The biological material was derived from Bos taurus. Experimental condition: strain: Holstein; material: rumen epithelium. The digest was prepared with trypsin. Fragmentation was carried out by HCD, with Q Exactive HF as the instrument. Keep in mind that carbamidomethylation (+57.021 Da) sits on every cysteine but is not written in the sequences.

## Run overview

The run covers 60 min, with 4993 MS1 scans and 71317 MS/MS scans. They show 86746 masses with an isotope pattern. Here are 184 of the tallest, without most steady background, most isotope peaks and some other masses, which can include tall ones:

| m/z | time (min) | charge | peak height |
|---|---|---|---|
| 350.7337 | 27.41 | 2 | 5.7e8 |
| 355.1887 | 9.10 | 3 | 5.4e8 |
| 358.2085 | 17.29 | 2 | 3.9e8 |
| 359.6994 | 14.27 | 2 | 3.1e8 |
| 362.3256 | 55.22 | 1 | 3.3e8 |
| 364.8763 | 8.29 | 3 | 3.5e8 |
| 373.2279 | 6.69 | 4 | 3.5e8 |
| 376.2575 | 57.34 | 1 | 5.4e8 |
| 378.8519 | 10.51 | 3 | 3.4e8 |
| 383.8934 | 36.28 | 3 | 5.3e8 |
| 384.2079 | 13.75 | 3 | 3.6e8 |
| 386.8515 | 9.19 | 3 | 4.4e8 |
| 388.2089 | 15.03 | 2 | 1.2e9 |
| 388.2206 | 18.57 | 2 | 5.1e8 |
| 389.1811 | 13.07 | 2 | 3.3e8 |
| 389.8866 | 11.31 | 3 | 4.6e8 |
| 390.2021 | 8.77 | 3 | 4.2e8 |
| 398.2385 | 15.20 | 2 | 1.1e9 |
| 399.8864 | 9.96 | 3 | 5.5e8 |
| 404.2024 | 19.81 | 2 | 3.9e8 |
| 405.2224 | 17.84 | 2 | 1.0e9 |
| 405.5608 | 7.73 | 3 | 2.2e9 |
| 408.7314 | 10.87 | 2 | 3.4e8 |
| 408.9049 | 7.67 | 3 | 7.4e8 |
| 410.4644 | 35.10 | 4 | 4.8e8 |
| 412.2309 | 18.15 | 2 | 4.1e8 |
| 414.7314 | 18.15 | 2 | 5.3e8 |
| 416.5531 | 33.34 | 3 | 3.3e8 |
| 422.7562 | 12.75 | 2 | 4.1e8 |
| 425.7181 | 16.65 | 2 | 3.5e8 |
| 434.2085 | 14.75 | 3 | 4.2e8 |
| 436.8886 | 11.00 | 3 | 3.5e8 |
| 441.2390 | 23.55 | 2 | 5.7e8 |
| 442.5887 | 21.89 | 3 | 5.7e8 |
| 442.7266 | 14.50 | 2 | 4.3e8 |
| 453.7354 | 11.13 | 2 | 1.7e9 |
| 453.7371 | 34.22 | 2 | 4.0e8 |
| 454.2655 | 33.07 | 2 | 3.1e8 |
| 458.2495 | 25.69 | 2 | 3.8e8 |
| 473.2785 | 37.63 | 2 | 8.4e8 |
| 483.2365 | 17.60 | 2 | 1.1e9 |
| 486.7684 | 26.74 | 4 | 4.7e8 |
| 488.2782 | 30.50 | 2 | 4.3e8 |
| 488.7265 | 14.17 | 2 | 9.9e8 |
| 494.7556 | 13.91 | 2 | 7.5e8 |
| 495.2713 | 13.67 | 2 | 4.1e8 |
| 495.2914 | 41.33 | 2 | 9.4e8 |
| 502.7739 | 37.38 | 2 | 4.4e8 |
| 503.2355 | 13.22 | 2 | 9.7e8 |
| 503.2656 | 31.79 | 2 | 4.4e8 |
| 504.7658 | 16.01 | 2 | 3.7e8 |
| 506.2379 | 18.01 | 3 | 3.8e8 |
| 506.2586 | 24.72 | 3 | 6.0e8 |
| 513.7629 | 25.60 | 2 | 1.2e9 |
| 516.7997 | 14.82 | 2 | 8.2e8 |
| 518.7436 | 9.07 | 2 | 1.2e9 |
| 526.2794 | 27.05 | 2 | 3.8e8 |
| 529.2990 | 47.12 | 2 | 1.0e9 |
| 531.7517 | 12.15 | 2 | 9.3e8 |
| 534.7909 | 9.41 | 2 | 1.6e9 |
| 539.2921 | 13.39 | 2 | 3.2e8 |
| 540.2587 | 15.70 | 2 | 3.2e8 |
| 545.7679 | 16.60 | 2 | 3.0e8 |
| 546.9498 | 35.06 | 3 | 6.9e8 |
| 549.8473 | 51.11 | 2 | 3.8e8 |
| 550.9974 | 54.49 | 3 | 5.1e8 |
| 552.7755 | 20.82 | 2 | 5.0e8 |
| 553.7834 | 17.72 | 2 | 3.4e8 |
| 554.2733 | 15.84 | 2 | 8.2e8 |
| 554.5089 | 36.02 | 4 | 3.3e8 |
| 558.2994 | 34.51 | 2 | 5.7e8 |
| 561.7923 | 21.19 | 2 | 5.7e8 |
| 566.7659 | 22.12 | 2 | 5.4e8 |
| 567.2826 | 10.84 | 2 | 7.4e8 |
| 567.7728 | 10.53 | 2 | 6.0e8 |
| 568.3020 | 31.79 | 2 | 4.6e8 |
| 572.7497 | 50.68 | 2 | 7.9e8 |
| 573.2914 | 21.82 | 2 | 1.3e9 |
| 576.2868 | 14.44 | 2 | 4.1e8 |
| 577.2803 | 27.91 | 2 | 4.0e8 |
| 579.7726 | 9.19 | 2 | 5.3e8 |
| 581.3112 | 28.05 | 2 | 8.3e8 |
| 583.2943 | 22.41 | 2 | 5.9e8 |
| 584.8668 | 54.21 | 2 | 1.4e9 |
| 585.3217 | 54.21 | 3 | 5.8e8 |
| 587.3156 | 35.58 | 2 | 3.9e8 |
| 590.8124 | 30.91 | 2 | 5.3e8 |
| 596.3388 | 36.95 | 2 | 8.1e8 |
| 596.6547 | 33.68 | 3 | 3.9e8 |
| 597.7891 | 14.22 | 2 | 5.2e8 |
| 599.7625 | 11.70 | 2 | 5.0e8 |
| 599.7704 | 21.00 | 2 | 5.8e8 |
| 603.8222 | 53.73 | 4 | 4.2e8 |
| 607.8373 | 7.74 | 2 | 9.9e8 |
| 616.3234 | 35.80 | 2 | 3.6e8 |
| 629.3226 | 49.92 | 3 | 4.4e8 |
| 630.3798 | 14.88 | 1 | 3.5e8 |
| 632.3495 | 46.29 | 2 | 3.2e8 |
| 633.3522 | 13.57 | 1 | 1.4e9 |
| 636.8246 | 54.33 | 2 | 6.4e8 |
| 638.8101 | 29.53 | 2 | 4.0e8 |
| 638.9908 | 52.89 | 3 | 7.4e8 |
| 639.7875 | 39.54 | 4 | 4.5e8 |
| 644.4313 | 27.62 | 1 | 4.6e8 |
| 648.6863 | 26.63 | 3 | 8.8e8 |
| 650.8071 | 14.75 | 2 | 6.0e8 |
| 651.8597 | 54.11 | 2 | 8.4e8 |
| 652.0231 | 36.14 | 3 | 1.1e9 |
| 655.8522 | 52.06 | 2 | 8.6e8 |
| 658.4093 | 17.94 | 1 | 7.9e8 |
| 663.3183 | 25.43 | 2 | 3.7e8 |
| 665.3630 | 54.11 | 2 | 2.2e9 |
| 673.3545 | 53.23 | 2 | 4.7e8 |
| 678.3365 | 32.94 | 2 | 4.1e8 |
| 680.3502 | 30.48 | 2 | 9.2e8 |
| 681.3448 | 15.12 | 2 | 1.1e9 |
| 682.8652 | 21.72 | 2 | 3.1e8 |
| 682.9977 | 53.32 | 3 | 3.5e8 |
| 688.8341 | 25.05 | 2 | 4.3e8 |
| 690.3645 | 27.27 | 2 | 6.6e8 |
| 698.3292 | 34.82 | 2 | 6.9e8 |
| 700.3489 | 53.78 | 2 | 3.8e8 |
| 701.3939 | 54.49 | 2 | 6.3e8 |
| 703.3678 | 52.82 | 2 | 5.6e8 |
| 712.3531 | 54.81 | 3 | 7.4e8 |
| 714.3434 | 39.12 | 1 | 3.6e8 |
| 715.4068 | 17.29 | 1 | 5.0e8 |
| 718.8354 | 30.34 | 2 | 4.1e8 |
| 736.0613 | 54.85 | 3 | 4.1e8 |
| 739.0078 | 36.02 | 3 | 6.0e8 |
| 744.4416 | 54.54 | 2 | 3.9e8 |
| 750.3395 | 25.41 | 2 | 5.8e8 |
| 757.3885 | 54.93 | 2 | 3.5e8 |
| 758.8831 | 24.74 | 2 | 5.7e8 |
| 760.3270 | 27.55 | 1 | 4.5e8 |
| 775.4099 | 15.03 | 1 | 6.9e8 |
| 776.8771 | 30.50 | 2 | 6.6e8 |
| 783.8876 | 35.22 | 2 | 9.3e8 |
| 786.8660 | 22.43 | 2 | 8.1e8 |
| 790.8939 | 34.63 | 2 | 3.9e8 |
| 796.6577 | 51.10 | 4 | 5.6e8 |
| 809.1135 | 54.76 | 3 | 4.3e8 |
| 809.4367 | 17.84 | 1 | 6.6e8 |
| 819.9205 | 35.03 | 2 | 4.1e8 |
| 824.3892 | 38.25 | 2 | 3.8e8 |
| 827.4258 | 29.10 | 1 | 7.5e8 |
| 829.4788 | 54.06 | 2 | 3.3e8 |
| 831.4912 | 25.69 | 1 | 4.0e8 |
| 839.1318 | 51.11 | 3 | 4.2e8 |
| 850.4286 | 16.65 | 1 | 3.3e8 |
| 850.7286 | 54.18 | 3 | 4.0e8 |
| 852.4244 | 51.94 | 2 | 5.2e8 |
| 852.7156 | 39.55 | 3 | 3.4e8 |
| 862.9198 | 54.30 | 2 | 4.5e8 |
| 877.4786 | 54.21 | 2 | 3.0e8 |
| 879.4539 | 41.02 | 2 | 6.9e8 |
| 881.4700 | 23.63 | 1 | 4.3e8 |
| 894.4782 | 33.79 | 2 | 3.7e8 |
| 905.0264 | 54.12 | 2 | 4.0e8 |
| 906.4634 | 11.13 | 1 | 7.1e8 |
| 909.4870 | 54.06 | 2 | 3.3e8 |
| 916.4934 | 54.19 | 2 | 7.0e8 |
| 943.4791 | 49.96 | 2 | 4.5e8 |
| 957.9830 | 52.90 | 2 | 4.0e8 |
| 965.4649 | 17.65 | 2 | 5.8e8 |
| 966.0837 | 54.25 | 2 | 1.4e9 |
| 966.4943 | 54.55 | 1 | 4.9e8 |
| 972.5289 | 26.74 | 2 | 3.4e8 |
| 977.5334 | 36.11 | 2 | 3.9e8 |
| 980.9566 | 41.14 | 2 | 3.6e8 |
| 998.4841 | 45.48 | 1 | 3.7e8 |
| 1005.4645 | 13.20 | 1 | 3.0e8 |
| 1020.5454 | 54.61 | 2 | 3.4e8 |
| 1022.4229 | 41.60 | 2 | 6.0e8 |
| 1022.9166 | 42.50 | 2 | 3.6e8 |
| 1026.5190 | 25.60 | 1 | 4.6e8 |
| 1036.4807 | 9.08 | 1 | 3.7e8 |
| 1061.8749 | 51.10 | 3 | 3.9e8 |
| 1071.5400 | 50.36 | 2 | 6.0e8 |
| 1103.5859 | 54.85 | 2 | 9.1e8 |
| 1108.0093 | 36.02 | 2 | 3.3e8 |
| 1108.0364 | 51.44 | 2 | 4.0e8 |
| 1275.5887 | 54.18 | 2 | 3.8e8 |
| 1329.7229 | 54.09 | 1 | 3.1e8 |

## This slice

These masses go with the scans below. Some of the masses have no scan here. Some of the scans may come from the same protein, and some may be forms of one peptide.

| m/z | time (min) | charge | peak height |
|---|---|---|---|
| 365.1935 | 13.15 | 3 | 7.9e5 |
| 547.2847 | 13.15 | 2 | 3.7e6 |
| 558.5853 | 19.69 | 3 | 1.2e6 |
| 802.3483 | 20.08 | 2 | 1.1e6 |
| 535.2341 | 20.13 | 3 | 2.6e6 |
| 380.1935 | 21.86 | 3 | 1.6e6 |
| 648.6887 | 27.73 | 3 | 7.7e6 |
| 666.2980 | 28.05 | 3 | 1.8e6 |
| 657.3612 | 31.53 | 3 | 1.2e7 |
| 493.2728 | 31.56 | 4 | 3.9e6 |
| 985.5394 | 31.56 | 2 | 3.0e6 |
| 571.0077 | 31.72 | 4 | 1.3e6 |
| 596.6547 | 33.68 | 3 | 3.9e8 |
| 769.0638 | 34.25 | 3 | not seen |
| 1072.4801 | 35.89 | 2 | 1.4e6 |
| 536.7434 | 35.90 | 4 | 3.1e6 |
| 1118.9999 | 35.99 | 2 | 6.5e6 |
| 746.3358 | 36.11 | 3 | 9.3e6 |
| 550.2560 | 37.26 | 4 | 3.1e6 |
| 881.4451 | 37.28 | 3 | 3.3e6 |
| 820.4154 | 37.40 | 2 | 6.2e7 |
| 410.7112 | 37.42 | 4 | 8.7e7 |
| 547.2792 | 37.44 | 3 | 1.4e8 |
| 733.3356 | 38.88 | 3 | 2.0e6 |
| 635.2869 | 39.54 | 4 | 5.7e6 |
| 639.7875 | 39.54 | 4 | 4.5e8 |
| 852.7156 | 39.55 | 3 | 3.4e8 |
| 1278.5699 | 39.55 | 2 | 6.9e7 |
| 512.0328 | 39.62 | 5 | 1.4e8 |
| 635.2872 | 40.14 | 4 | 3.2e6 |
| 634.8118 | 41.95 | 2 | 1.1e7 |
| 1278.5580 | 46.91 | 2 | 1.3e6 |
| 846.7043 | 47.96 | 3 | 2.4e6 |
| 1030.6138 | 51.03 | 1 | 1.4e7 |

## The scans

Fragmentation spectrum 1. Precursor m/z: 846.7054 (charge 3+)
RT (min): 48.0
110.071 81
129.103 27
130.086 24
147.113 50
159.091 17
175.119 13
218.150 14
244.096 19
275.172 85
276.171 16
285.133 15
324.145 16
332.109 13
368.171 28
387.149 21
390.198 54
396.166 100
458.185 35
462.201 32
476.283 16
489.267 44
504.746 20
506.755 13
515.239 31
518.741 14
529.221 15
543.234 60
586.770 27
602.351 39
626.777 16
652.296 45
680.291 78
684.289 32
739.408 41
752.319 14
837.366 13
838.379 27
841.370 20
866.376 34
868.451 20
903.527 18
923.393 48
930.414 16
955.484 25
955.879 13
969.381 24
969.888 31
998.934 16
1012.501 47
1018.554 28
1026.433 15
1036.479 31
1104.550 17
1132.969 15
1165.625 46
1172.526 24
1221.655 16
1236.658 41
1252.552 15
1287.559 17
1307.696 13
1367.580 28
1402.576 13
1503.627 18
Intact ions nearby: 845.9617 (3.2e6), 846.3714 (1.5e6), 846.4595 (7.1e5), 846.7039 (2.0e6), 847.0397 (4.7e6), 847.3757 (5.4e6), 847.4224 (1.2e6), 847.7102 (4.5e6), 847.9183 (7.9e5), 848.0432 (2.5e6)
Leading candidate: unknown

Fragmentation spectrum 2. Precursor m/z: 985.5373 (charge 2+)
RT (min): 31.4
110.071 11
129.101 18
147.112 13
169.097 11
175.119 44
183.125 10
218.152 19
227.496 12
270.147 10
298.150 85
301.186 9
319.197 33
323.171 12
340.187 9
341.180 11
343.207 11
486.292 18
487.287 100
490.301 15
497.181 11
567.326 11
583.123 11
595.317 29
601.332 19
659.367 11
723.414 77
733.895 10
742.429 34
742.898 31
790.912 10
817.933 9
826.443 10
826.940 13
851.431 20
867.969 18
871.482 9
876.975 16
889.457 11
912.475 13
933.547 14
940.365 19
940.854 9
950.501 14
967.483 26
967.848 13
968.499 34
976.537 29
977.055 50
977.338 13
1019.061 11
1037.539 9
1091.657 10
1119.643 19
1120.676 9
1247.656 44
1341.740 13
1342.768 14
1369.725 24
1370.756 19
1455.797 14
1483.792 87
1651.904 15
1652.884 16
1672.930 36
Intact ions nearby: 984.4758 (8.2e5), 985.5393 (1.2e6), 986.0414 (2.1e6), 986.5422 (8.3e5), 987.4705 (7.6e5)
Leading candidate: (+26)-RDPSLKPLSVSYNPATAK
Match confidence: good
Fragment annotation: 129.101: y1-H2O+, 147.112: y1+, 169.097: int PA, 183.125: b1+, 218.152: y2+, 298.150: b2+, 301.186: y3-H2O+, 319.197: y3+, 341.180: int PATA, 487.287: y5+, 567.326: a5+, 595.317: b5+, 601.332: y6+, 723.414: b6+, 733.895: b13-NH3++, 790.912: b14++, 817.933: b15-NH3++, 826.443: b15++, 826.940: b15++ M+1, 851.431: y8+, 867.969: b16-H2O++, 876.975: b16++, 912.475: b17++, 933.547: b8+, 950.501: y9+, 976.537: prec-H2O++, 1037.539: y10+, 1091.657: a10+, 1119.643: b10+, 1247.656: y12+, 1369.725: b12+, 1455.797: a13+, 1483.792: b13+, 1651.904: b15+, 1672.930: y16+

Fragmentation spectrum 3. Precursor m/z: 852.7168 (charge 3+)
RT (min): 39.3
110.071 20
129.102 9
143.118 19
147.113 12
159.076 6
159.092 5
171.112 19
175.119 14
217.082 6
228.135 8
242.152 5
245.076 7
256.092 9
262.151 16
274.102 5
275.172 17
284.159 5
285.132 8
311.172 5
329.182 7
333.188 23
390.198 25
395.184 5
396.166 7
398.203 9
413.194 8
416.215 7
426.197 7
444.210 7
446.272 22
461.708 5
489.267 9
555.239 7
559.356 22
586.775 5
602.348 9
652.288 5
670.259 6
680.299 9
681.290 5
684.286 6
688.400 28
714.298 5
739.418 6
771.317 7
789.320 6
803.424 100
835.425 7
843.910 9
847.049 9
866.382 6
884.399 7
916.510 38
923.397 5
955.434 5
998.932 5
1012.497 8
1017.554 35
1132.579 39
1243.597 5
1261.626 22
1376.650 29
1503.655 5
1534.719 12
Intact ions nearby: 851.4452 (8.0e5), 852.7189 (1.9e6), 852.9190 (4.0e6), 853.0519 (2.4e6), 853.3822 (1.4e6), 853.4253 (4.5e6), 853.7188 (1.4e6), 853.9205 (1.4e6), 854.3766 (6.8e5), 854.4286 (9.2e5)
Leading candidate: QFHFHWGITDDCGSEHLVDGAK
Match confidence: firm
Fragment annotation: 110.071: imm(H), 129.102: y1-H2O+, 147.113: y1+, 159.092: imm(W), 256.092: int GSE-H2O, 274.102: int GSE, 275.172: y3+, 390.198: y4+, 395.184: b3-H2O+, 396.166: b3-NH3+, 413.194: b3+, 461.708: b7-H2O++, 489.267: y5+, 586.775: y11++, 602.348: y6+, 680.299: b5-NH3+, 684.286: b11-NH3++, 739.418: y7+, 847.049: prec-NH3+++, 866.382: b6-NH3+, 923.397: b7-NH3+, 998.932: y18++, 1012.497: y10+, 1503.655: y14+

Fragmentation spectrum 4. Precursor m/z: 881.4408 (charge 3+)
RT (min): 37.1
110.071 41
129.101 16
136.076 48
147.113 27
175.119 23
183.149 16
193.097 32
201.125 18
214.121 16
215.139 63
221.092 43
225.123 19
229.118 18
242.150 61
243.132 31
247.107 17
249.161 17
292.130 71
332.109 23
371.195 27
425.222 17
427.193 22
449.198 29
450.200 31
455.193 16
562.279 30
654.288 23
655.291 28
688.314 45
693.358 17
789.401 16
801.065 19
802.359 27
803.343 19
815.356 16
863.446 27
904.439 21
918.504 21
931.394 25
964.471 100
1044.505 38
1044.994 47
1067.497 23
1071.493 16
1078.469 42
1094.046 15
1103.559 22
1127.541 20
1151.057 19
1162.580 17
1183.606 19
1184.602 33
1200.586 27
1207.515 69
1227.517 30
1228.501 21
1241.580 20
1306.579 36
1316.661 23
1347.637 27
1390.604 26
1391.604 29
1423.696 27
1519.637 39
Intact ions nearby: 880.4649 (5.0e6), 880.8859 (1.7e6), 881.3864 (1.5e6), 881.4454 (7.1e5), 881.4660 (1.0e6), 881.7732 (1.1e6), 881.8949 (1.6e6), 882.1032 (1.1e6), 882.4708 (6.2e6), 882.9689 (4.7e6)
Leading candidate: EIVNVGHSFHVNFEDSDNRSVLK
Match confidence: good
Fragment annotation: 110.071: imm(H), 129.101: y1-H2O+, 147.113: y1+, 215.139: a2+, 225.123: b2-H2O+, 243.132: b2+, 918.504: y8+, 1044.505: y18++, 1094.046: y19++, 1151.057: y20++, 1162.580: y10+, 1200.586: y21++, 1316.661: b12-NH3+, 1423.696: y12+

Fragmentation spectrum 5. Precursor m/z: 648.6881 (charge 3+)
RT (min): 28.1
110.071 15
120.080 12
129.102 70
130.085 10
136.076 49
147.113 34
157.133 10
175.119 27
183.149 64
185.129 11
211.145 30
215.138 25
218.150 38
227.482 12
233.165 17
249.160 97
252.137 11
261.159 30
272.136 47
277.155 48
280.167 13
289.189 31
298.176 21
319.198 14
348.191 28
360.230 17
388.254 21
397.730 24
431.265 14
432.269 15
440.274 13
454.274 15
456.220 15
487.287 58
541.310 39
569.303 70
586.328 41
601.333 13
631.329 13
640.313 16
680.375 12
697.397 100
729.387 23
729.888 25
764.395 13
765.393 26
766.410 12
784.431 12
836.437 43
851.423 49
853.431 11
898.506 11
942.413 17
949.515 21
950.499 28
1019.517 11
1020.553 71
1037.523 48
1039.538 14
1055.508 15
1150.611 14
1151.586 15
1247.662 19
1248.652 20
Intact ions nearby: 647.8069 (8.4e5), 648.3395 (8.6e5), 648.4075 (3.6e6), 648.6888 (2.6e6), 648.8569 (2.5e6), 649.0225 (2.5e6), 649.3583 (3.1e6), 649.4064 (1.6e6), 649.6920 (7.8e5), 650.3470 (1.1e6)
Compared with scan 2, the neutral mass is about 26.02 Da lighter. Recurring here: scan 2's y2+, y3+, y5+, y6+, y8+, y9+, y10+ and y12+. Shifted by that mass: that scan's b2+ to 272.136, b5+ to 569.303, b6+ to 697.397.
Leading candidate: RDPSLKPLSVSYNPATAK
Match confidence: firm
Fragment annotation: 129.102: y1-H2O+, 130.085: y1-NH3+, 136.076: imm(Y), 147.113: y1+, 218.150: y2+, 272.136: b2+, 280.167: int PSL-H2O, 298.176: int PSL, 319.198: y3+, 397.730: b7++, 454.274: b8++, 456.220: b4+, 487.287: y5+, 541.310: a5+, 569.303: b5+, 601.333: y6+, 680.375: b6-NH3+, 697.397: b6+, 729.387: b13++, 729.888: b13++ M+1, 764.395: y7+, 851.423: y8+, 950.499: y9+, 1019.517: y10-H2O+, 1037.523: y10+, 1150.611: y11+, 1247.662: y12+
Apparently also in the isolation window: YIAIASTTVETK, charge 2, m/z 648.86; its peaks: 277.155: b2+, 348.191: b3+, 836.437: y8+, 949.515: y9+, 1020.553: y10+

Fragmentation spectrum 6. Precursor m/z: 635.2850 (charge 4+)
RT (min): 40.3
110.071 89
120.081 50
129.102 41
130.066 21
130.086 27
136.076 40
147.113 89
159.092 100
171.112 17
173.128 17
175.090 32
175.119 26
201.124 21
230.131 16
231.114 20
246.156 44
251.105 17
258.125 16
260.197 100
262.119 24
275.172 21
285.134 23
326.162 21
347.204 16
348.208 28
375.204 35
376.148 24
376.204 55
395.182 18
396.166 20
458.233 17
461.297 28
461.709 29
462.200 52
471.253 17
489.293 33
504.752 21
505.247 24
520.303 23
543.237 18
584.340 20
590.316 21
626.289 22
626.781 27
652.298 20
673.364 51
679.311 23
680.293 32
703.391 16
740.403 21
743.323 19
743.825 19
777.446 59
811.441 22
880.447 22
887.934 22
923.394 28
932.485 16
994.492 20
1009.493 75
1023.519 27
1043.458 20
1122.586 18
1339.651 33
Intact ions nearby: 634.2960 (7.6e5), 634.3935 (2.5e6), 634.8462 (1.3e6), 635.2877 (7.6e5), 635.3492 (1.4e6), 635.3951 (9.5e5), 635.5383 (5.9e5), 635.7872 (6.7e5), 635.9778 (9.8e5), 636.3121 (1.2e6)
Leading candidate: QFHFHWGITDDCGSEHLVD(-h2o)GAK
Match confidence: tentative
Fragment annotation: 110.071: imm(H), 120.081: imm(F), 129.102: y1-H2O+, 130.086: y1-NH3+, 147.113: y1+, 159.092: imm(W), 201.124: y2-NH3+, 258.125: b2-H2O+, 275.172: y3+, 395.182: b3-H2O+, 396.166: b3-NH3+, 461.709: b7-H2O++, 462.200: b11+++, 471.253: y5+, 543.237: b4-NH3+, 584.340: y6+, 626.289: b10-H2O++, 626.781: b10-NH3++, 679.311: b5-H2O+, 680.293: b5-NH3+, 703.391: y7-H2O+, 743.323: y14++, 743.825: y14++ M+1, 923.394: b7-NH3+, 994.492: y10+

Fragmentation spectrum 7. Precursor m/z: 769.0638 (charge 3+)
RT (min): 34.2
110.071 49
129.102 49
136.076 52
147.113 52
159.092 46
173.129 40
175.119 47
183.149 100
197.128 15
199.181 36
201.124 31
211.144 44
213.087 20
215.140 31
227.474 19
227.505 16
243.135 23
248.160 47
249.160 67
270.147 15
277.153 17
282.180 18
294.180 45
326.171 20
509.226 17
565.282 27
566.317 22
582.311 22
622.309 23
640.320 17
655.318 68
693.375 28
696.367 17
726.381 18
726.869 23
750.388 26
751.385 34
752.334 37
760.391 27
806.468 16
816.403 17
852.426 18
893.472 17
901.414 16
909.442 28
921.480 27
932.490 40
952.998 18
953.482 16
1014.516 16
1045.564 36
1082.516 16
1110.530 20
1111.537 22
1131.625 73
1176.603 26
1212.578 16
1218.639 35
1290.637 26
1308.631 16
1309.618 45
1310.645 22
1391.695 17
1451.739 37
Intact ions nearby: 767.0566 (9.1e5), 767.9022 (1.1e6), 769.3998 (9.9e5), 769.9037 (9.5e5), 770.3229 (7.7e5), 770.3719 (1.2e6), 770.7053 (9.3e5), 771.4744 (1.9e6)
Leading candidate: LYPIAN(deam)GNNQSPIDIKTSETK picked at isotope +1
Match confidence: fair
Fragment annotation: 129.102: y1-H2O+, 136.076: imm(Y), 147.113: y1+, 248.160: y2+, 249.160: a2+, 277.153: b2+, 282.180: int PIA, 326.171: int PID, 565.282: y5+, 566.317: y10++, 693.375: y6+, 806.468: y7+, 816.403: y15++, 909.442: y17++, 921.480: y8+, 1014.516: y19++, 1131.625: y10+, 1218.639: y11+

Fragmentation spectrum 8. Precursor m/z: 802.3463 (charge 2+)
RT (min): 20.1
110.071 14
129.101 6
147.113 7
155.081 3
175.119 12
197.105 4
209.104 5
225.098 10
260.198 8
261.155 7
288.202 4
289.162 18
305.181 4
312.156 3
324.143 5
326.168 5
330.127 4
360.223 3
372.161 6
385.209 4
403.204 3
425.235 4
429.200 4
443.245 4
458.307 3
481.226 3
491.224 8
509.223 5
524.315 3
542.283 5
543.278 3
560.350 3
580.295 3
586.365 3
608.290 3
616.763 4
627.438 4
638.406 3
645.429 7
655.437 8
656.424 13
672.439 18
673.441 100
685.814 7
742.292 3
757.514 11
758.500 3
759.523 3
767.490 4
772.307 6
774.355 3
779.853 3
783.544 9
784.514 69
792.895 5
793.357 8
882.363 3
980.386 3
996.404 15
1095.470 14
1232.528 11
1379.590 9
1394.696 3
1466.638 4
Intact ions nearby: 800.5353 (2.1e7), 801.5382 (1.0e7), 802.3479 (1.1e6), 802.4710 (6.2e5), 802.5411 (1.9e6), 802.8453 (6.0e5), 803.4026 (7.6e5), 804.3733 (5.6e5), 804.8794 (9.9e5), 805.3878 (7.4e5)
Leading candidate: HSFHVNFEDSDNR
Match confidence: firm
Fragment annotation: 110.071: imm(H), 175.119: y1+, 197.105: a2+, 225.098: b2+, 289.162: y2+, 372.161: b3+, 481.226: a4+, 491.224: y4+, 509.223: b4+, 580.295: a5+, 608.290: b5+, 616.763: y10++, 793.357: prec-H2O++, 882.363: y7+, 996.404: y8+, 1095.470: y9+, 1232.528: y10+, 1379.590: y11+, 1466.638: y12+

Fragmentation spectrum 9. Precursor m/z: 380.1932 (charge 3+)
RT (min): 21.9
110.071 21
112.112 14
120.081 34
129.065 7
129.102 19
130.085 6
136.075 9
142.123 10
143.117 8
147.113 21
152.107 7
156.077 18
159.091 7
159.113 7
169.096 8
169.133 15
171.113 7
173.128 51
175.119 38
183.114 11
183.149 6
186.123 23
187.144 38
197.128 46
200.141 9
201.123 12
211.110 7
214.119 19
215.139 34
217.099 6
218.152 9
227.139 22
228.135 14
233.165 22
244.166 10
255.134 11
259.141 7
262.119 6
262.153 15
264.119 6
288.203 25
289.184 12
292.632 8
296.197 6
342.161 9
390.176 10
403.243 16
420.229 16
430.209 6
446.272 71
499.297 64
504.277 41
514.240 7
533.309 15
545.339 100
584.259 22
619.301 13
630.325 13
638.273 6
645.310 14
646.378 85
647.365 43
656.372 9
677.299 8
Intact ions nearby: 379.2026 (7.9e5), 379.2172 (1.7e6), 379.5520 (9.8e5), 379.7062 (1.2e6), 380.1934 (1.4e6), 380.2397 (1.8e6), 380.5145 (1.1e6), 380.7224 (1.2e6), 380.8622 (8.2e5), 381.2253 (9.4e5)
Leading candidate: EIVNVGHSFH
Match confidence: tentative
Fragment annotation: 110.071: imm(H), 120.081: imm(F), 156.077: y1+, 215.139: a2+, 264.119: y4++, 292.632: y5++, 342.161: y6++, 390.176: y3+, 584.259: y5+

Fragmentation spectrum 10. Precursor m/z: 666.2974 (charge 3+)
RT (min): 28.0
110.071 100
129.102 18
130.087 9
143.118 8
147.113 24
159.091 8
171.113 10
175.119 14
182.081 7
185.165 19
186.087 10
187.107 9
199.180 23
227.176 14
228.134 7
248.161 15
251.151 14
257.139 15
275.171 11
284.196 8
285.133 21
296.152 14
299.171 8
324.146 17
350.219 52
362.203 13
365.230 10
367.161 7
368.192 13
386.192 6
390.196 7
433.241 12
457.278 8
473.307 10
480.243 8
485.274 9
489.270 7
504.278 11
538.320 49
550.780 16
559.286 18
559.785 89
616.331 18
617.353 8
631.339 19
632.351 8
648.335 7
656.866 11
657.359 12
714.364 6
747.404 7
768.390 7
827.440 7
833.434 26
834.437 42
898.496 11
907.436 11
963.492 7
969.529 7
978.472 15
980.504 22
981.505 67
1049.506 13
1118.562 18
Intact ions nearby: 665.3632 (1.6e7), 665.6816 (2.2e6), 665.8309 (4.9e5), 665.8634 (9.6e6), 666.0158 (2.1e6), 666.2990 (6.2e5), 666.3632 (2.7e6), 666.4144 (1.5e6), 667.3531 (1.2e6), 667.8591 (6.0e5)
Relative to scan 3, the neutral mass is about 559.26 Da lighter. Shared peaks include that scan's y1+, y3+, y4+ and y5+.
Leading candidate: HWGITDDCGSEHLVDGAK
Match confidence: fair
Fragment annotation: 110.071: imm(H), 129.102: y1-H2O+, 130.087: y1-NH3+, 147.113: y1+, 159.091: imm(W), 182.081: b3-H2O++, 275.171: y3+, 296.152: a2+, 324.146: b2+, 390.196: y4+, 489.270: y5+

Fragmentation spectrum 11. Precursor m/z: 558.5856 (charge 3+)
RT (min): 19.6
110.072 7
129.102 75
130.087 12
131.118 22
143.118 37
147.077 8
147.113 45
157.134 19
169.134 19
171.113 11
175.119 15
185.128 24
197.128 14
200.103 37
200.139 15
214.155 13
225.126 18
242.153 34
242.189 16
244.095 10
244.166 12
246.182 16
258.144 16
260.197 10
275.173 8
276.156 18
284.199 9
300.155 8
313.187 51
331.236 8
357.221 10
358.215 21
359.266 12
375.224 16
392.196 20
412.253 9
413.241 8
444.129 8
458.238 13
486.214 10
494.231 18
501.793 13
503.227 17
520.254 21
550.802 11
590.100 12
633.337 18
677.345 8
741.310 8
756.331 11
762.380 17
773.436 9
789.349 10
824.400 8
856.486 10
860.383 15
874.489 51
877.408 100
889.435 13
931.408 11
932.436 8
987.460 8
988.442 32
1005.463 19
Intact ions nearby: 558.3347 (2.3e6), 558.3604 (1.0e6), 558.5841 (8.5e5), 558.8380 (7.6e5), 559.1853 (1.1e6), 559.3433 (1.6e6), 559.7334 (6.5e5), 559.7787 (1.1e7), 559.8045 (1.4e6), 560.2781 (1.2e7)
Leading candidate: GITDDCGSEHLVDGAK
Match confidence: speculative
Fragment annotation: 110.072: imm(H), 129.102: y1-H2O+, 130.087: y1-NH3+, 143.118: a2+, 147.113: y1+, 171.113: b2+, 200.139: y2-H2O+, 244.166: a3+, 258.144: y3-NH3+, 275.173: y3+

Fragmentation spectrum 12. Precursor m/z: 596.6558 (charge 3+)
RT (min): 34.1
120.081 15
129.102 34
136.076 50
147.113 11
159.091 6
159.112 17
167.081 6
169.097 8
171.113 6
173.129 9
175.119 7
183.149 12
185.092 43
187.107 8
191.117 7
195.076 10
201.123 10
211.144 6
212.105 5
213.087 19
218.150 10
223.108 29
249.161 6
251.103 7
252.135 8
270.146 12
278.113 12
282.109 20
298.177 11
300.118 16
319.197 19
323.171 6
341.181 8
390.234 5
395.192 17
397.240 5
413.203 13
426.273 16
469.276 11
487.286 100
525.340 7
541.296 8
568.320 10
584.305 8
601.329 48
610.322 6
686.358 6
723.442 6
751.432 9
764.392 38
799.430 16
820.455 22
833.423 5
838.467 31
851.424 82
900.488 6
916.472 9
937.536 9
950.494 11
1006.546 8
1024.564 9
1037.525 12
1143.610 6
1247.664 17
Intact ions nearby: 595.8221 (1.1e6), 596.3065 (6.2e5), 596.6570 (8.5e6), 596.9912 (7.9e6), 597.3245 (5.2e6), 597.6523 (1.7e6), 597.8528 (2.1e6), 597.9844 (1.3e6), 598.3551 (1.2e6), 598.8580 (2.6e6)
Compared with scan 5, this peptide measures about 156.10 Da lighter. Shared peaks include scan 5's y3+, y5+, y6+, y7+, y8+, y9+, y10+ and y12+. Shifted by that mass: scan 5's b4+ to 300.118 (b3+ here), b5+ to 413.203 (b4+ here), b6+ to 541.296 (b5+ here).
Leading candidate: DPSLKPLSVSYNPATAK
Match confidence: firm
Fragment annotation: 129.102: y1-H2O+, 136.076: imm(Y), 147.113: y1+, 169.097: int PA, 183.149: int PL-CO, 185.092: a2+, 187.107: y4-NH3++, 195.076: b2-H2O+, 201.123: y2-NH3+, 211.144: int PL, 212.105: int NP, 213.087: b2+, 218.150: y2+, 223.108: int SY-CO, 251.103: int SY, 252.135: int PAT-H2O, 270.146: int PAT, 278.113: int YN, 282.109: b3-H2O+, 298.177: int PSL, 300.118: b3+, 319.197: y3+, 341.181: int PATA, 390.234: y4+, 395.192: b4-H2O+, 413.203: b4+, 426.273: int PSLK, 469.276: b9++, 487.286: y5+, 541.296: b5+, 584.305: y6-NH3+, 601.329: y6+, 723.442: a7+, 751.432: b7+, 764.392: y7+, 820.455: b8-H2O+, 838.467: b8+, 851.424: y8+, 937.536: b9+, 950.494: y9+, 1006.546: b10-H2O+, 1024.564: b10+, 1037.525: y10+, 1247.664: y12+

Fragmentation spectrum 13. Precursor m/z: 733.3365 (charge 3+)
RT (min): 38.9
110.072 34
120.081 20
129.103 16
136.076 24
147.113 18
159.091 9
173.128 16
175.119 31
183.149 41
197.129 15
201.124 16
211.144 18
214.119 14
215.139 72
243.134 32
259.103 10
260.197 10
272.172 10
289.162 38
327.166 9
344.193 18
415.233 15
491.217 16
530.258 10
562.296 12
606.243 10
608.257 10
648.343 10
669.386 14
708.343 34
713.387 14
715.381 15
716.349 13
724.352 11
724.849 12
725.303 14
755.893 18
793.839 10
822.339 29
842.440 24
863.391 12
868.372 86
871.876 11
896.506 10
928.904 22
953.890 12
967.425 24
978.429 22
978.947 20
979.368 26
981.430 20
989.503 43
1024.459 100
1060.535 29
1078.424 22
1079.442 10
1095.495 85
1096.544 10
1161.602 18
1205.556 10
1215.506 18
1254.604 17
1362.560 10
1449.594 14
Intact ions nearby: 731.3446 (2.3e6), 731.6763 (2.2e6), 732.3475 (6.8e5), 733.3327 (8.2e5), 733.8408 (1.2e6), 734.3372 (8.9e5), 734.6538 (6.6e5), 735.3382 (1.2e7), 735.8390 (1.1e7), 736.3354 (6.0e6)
Compared with scan 4, this peptide measures about 444.31 Da lighter. Recurring here: scan 4's b2+. Moved by the same mass, divided by the ion's charge: scan 4's y12+ to 979.368 (y8+ here), y18++ to 822.339 (y14++ here), y19++ to 871.876 (y15++ here), y20++ to 928.904 (y16++ here), y21++ to 978.429 (y17++ here).
Leading candidate: EIVNVGHSFHVN(-nh3)FEDSDNR
Match confidence: fair
Fragment annotation: 110.072: imm(H), 120.081: imm(F), 175.119: y1+, 215.139: a2+, 243.134: b2+, 289.162: y2+, 491.217: y4+, 606.243: y5+, 608.257: y10++, 725.303: y12++, 793.839: y13++, 822.339: y14++, 871.876: y15++, 928.904: y16++, 978.429: y17++, 979.368: y8+, 1078.424: y9+, 1215.506: y10+, 1362.560: y11+, 1449.594: y12+

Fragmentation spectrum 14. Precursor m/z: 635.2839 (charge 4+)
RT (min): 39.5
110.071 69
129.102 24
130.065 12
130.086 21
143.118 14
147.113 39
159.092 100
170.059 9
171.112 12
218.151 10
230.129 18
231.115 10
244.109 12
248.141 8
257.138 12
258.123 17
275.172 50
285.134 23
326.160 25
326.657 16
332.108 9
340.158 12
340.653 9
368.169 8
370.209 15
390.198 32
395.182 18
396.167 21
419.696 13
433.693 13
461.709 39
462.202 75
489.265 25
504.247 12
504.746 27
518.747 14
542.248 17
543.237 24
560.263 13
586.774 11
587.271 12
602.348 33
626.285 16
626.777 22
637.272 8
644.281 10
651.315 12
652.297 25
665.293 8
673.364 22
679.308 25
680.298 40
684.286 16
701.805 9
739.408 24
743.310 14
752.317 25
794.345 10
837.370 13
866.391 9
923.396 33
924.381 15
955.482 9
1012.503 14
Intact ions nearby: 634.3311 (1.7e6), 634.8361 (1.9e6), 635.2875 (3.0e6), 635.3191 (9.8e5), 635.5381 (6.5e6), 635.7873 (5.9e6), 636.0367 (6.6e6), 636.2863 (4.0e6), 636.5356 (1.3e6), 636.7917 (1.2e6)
Leading candidate: unassigned

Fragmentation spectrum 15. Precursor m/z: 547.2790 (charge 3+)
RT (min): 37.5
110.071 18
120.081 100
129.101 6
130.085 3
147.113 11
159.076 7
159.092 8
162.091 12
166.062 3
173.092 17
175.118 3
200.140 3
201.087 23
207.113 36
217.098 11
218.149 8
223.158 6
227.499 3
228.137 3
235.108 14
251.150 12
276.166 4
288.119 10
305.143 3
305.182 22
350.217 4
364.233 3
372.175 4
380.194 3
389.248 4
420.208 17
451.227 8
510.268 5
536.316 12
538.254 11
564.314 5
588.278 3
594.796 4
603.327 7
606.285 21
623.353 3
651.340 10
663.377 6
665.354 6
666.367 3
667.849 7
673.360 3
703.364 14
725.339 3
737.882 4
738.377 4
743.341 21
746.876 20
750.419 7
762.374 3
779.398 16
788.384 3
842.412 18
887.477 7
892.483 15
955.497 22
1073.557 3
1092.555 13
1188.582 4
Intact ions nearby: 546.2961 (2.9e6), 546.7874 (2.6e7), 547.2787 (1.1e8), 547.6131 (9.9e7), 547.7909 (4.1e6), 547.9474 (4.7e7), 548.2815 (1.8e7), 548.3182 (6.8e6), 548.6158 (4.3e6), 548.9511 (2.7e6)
Leading candidate: FSAELHLVHWN(deam)SAK
Match confidence: firm
Fragment annotation: 110.071: imm(H), 120.081: imm(F), 129.101: y1-H2O+, 130.085: y1-NH3+, 147.113: y1+, 159.076: int SA, 159.092: imm(W), 173.092: int AE-CO, 200.140: y2-H2O+, 201.087: int AE, 207.113: a2+, 217.098: b2-H2O+, 218.149: y2+, 235.108: b2+, 251.150: int LH, 288.119: int SAE, 305.182: y3+, 350.217: int HLV, 364.233: int LHL, 372.175: y6++, 380.194: int ELH, 420.208: y4+, 451.227: int AELH, 588.278: y5-H2O+, 603.327: y10++, 606.285: y5+, 667.849: y11++, 703.364: y12++, 725.339: y6-H2O+, 737.882: y13-H2O++, 738.377: y13-NH3++, 743.341: y6+, 746.876: y13++, 842.412: y7+, 955.497: y8+, 1092.555: y9+

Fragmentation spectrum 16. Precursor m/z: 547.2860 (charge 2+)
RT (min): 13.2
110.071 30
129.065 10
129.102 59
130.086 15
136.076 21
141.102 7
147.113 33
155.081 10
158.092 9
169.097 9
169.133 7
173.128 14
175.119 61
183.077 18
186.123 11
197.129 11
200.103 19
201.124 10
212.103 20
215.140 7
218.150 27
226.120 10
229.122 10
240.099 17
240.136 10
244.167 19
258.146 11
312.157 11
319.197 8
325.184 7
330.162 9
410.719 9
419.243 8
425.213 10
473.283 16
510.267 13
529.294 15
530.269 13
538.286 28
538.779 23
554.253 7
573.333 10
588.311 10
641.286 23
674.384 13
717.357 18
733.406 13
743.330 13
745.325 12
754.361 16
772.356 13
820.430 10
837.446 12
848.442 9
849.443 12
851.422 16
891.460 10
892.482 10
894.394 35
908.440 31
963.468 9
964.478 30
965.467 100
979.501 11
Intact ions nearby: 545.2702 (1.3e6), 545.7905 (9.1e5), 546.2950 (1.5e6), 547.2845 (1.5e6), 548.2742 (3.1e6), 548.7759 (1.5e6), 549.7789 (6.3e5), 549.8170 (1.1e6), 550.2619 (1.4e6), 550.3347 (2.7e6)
Leading candidate: KGGPLSESYR
Match confidence: firm
Fragment annotation: 136.076: imm(Y), 158.092: y1-NH3+, 169.097: b2-NH3+, 175.119: y1+, 186.123: b2+, 212.103: int GGP, 226.120: b3-NH3+, 312.157: int LSE-H2O, 325.184: int GGPL, 330.162: int LSE, 425.213: y3+, 538.286: prec-H2O++, 538.779: prec-NH3++, 554.253: y4+, 641.286: y5+, 754.361: y6+, 851.422: y7+, 908.440: y8+, 965.467: y9+

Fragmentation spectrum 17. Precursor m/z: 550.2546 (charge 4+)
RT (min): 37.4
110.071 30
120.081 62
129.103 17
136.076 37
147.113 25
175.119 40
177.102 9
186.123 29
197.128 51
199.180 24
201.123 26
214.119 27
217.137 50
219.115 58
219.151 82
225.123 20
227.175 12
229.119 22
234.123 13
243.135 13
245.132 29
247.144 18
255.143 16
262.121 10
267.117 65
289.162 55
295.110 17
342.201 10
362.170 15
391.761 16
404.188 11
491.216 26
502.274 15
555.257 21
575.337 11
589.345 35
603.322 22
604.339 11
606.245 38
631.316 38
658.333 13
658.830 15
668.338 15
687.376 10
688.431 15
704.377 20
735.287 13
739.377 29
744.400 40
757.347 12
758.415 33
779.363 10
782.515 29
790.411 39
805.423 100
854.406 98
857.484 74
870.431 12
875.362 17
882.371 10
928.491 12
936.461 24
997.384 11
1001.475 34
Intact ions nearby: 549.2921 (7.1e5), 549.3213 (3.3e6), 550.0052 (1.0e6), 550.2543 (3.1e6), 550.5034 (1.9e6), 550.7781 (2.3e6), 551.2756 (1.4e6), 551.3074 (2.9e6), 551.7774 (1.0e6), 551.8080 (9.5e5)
Leading candidate: EIVN(-nh3)VGHSFHVNFEDSDNR
Match confidence: speculative
Next best: EIVNVGHSFHVN(-nh3)FEDSDNR [speculative]
Fragment annotation (best match): 110.071: imm(H), 120.081: imm(F), 175.119: y1+, 225.123: b2-H2O+, 243.135: b2+, 289.162: y2+, 295.110: y5-NH3++, 342.201: b3+, 404.188: y3+, 491.216: y4+, 606.245: y5+, 658.830: b12++, 735.287: y6+, 854.406: b15++, 882.371: y7+

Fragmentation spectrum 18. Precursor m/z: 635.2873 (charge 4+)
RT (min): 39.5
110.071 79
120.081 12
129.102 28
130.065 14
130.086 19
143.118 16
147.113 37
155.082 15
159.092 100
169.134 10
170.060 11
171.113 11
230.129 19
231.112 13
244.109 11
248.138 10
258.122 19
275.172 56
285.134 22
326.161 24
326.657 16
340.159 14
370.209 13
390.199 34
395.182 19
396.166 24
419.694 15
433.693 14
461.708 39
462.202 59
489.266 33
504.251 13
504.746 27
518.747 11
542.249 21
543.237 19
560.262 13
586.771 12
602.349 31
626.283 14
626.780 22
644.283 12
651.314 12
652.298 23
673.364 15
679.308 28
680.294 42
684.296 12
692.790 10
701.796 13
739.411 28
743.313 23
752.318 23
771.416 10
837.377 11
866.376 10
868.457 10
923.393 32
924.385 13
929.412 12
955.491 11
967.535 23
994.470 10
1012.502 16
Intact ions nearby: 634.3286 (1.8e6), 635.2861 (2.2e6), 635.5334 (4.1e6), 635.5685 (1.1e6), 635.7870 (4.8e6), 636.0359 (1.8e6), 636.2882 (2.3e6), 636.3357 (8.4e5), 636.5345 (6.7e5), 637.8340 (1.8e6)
Leading candidate: unknown

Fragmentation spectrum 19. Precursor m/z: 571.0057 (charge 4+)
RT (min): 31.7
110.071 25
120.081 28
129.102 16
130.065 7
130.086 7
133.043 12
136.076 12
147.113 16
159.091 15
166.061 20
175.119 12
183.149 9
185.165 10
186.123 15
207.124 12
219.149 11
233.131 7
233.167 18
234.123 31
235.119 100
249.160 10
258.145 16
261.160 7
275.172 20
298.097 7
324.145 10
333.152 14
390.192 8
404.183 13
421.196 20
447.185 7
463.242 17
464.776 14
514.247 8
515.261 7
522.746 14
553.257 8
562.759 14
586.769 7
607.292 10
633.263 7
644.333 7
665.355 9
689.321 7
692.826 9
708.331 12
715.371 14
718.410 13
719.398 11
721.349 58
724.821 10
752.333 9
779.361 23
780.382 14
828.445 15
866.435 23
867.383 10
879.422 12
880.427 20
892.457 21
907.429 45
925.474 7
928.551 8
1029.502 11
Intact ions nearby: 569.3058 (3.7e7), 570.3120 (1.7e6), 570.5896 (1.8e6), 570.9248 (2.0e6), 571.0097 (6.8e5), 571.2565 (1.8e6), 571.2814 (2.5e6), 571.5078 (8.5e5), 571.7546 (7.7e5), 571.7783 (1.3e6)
Relative to scan 3, the neutral mass is about 275.13 Da lighter. Shared peaks include that scan's y1+, y3+, y4+ and y11++.
Leading candidate: HFHWGITDDCGSEHLVDGAK
Match confidence: good
Fragment annotation: 110.071: imm(H), 120.081: imm(F), 129.102: y1-H2O+, 130.086: y1-NH3+, 133.043: imm(C(cam)), 147.113: y1+, 159.091: imm(W), 258.145: y3-NH3+, 275.172: y3+, 324.145: b5-H2O++, 333.152: b5++, 390.192: y4+, 404.183: b3-H2O+, 586.769: y11++, 752.333: y14++, 879.422: b7+

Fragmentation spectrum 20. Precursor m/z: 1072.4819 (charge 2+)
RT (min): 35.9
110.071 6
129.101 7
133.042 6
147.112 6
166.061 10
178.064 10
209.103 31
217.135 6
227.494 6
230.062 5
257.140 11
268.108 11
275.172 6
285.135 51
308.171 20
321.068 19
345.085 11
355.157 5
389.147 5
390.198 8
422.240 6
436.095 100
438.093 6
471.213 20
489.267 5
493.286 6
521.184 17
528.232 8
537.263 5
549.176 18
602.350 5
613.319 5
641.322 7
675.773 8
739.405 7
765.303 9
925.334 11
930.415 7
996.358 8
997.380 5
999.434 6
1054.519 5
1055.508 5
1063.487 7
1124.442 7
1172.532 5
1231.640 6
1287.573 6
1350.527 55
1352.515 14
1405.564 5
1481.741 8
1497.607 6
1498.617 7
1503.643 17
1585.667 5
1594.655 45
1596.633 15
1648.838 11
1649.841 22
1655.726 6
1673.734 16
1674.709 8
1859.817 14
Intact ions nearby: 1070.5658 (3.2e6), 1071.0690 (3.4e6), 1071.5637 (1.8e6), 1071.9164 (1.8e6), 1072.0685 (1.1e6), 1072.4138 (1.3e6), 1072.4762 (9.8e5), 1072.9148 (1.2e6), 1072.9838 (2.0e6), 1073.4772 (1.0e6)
Against scan 19, this peptide measures about 137.04 Da lighter. Recurring here: scan 19's y1+, y3+ and y4+.
Leading candidate: FHWGITDDCGSEHLVDGAK
Match confidence: firm
Fragment annotation: 110.071: imm(H), 129.101: y1-H2O+, 133.042: imm(C(cam)), 147.112: y1+, 257.140: a2+, 275.172: y3+, 285.135: b2+, 390.198: y4+, 471.213: b3+, 489.267: y5+, 528.232: b4+, 602.350: y6+, 641.322: b5+, 739.405: y7+, 930.415: y17++, 999.434: b18++, 1063.487: prec-H2O++, 1172.532: y11+, 1287.573: y12+, 1405.564: b12+, 1503.643: y14+, 1655.726: y16-H2O+, 1673.734: y16+, 1859.817: y17+

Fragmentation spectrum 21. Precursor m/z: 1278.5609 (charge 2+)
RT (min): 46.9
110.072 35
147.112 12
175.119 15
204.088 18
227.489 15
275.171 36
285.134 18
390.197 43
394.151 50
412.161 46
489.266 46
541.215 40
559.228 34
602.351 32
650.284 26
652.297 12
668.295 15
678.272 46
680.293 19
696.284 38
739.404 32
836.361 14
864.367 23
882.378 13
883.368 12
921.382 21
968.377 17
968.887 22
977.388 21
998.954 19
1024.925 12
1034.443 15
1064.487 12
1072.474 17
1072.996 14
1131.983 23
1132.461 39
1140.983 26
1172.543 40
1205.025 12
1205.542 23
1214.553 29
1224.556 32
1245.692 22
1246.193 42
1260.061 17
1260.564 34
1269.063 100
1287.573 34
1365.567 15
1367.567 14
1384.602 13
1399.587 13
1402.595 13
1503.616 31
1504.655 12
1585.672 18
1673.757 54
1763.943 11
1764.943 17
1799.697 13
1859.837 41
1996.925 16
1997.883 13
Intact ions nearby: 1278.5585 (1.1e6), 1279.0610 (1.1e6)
Same neutral mass as scan 3, at another charge, but 8 min later. Shared peaks include scan 3's y1+, y3+, y4+, y5+, y6+, y7+ and y18++.
Leading candidate: QFHFHWGITDDCGSEHLVDGAK
Match confidence: good
Fragment annotation: 110.072: imm(H), 147.112: y1+, 275.171: y3+, 285.134: int FH, 390.197: y4+, 489.266: y5+, 602.351: y6+, 680.293: b5-NH3+, 739.404: y7+, 968.887: b16-H2O++, 998.954: y18++, 1034.443: b17++, 1072.474: y19++, 1131.983: y20-H2O++, 1172.543: y11+, 1205.542: b21++, 1214.553: y21++, 1287.573: y12+, 1367.567: b11-NH3+, 1384.602: b11+, 1402.595: y13+, 1503.616: y14+, 1673.757: y16+, 1799.697: b15-H2O+, 1859.837: y17+

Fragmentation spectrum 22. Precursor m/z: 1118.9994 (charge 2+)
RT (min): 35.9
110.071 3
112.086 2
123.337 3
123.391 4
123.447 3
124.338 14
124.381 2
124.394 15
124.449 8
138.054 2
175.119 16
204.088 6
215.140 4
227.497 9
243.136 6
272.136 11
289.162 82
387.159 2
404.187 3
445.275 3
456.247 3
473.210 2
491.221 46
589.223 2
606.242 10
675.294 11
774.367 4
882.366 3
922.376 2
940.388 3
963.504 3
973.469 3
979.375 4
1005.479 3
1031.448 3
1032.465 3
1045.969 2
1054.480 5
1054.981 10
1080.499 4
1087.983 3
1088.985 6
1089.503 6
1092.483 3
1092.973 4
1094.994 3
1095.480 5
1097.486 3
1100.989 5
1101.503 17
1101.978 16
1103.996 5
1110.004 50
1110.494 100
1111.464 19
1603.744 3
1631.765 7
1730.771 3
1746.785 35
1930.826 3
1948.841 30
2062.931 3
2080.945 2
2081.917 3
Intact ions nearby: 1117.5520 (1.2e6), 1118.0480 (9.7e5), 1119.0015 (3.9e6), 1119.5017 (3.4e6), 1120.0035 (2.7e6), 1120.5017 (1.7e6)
Leading candidate: no confident match

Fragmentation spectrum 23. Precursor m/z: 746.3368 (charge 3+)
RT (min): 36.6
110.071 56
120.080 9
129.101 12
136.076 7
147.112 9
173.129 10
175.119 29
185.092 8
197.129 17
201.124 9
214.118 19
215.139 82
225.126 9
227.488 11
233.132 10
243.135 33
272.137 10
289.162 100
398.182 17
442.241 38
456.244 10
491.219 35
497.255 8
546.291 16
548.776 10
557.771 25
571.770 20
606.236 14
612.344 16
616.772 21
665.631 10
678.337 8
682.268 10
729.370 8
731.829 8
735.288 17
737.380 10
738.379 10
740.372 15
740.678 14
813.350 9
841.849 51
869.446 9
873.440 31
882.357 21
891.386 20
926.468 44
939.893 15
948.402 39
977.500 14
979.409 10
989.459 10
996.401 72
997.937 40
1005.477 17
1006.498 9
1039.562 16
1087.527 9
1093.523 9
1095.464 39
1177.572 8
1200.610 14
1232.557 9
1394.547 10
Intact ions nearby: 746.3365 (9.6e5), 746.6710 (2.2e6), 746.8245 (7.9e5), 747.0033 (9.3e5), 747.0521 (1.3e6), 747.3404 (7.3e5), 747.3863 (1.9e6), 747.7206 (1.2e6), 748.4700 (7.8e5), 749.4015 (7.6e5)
Leading candidate: unidentified

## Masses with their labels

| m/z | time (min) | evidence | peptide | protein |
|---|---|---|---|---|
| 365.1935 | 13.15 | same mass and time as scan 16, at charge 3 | KGGPLSESYR | CA1 |
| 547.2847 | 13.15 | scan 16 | KGGPLSESYR | CA1 |
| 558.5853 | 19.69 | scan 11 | GITDDCGSEHLVDGAK (only a guess) | CA1, if the peptide is right |
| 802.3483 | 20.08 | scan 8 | HSFHVNFEDSDNR | CA1 |
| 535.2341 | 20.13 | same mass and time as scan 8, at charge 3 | HSFHVNFEDSDNR | CA1 |
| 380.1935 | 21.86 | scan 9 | EIVNVGHSFH (uncertain) | CA1, if the peptide is right |
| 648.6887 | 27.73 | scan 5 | RDPSLKPLSVSYNPATAK | CA1 |
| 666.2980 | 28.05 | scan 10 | HWGITDDCGSEHLVDGAK (uncertain) | CA1, if the peptide is right |
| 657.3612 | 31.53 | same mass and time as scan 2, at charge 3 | (+26)-RDPSLKPLSVSYNPATAK | CA1 |
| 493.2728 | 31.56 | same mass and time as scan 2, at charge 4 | (+26)-RDPSLKPLSVSYNPATAK | CA1 |
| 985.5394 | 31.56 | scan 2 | (+26)-RDPSLKPLSVSYNPATAK | CA1 |
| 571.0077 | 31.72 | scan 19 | HFHWGITDDCGSEHLVDGAK | CA1 |
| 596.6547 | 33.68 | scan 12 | DPSLKPLSVSYNPATAK | CA1 |
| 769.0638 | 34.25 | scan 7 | LYPIAN(deam)GNNQSPIDIKTSETK picked at isotope +1 (uncertain) | CA1, if the peptide is right |
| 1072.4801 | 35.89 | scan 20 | FHWGITDDCGSEHLVDGAK | CA1 |
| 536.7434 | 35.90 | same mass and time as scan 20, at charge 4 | FHWGITDDCGSEHLVDGAK | CA1 |
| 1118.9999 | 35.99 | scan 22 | no label | - |
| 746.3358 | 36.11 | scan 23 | no label | - |
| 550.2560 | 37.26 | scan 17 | EIVN(-nh3)VGHSFHVNFEDSDNR (only a guess) | CA1, if the peptide is right |
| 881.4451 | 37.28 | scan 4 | EIVNVGHSFHVNFEDSDNRSVLK | CA1 |
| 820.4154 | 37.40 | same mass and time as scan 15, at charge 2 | FSAELHLVHWN(deam)SAK | CA1 |
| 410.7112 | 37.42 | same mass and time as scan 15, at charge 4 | FSAELHLVHWN(deam)SAK | CA1 |
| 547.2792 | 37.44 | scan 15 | FSAELHLVHWN(deam)SAK | CA1 |
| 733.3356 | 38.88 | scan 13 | EIVNVGHSFHVN(-nh3)FEDSDNR (uncertain) | CA1, if the peptide is right |
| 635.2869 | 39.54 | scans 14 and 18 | no label | - |
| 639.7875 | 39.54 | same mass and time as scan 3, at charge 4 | QFHFHWGITDDCGSEHLVDGAK | CA1 |
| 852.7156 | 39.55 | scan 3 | QFHFHWGITDDCGSEHLVDGAK | CA1 |
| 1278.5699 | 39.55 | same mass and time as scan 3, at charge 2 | QFHFHWGITDDCGSEHLVDGAK | CA1 |
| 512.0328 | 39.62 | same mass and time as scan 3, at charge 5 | QFHFHWGITDDCGSEHLVDGAK | CA1 |
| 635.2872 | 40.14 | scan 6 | QFHFHWGITDDCGSEHLVD(-h2o)GAK (only a guess) | CA1, if the peptide is right |
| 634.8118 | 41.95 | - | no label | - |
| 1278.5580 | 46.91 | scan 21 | QFHFHWGITDDCGSEHLVDGAK | CA1 |
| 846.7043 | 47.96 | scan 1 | no label | - |
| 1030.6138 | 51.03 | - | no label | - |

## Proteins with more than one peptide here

- Scans 2, 3, 4, 5, 8, 12, 15, 16, 19, 20 and 21: 9 peptides of Carbonic anhydrase 1 (CA1, Q1LZA1). These scans cover residues 41-90 and 93-128 of its 261 residues. Scans 6, 7, 9, 10, 11, 13 and 17 may belong here too.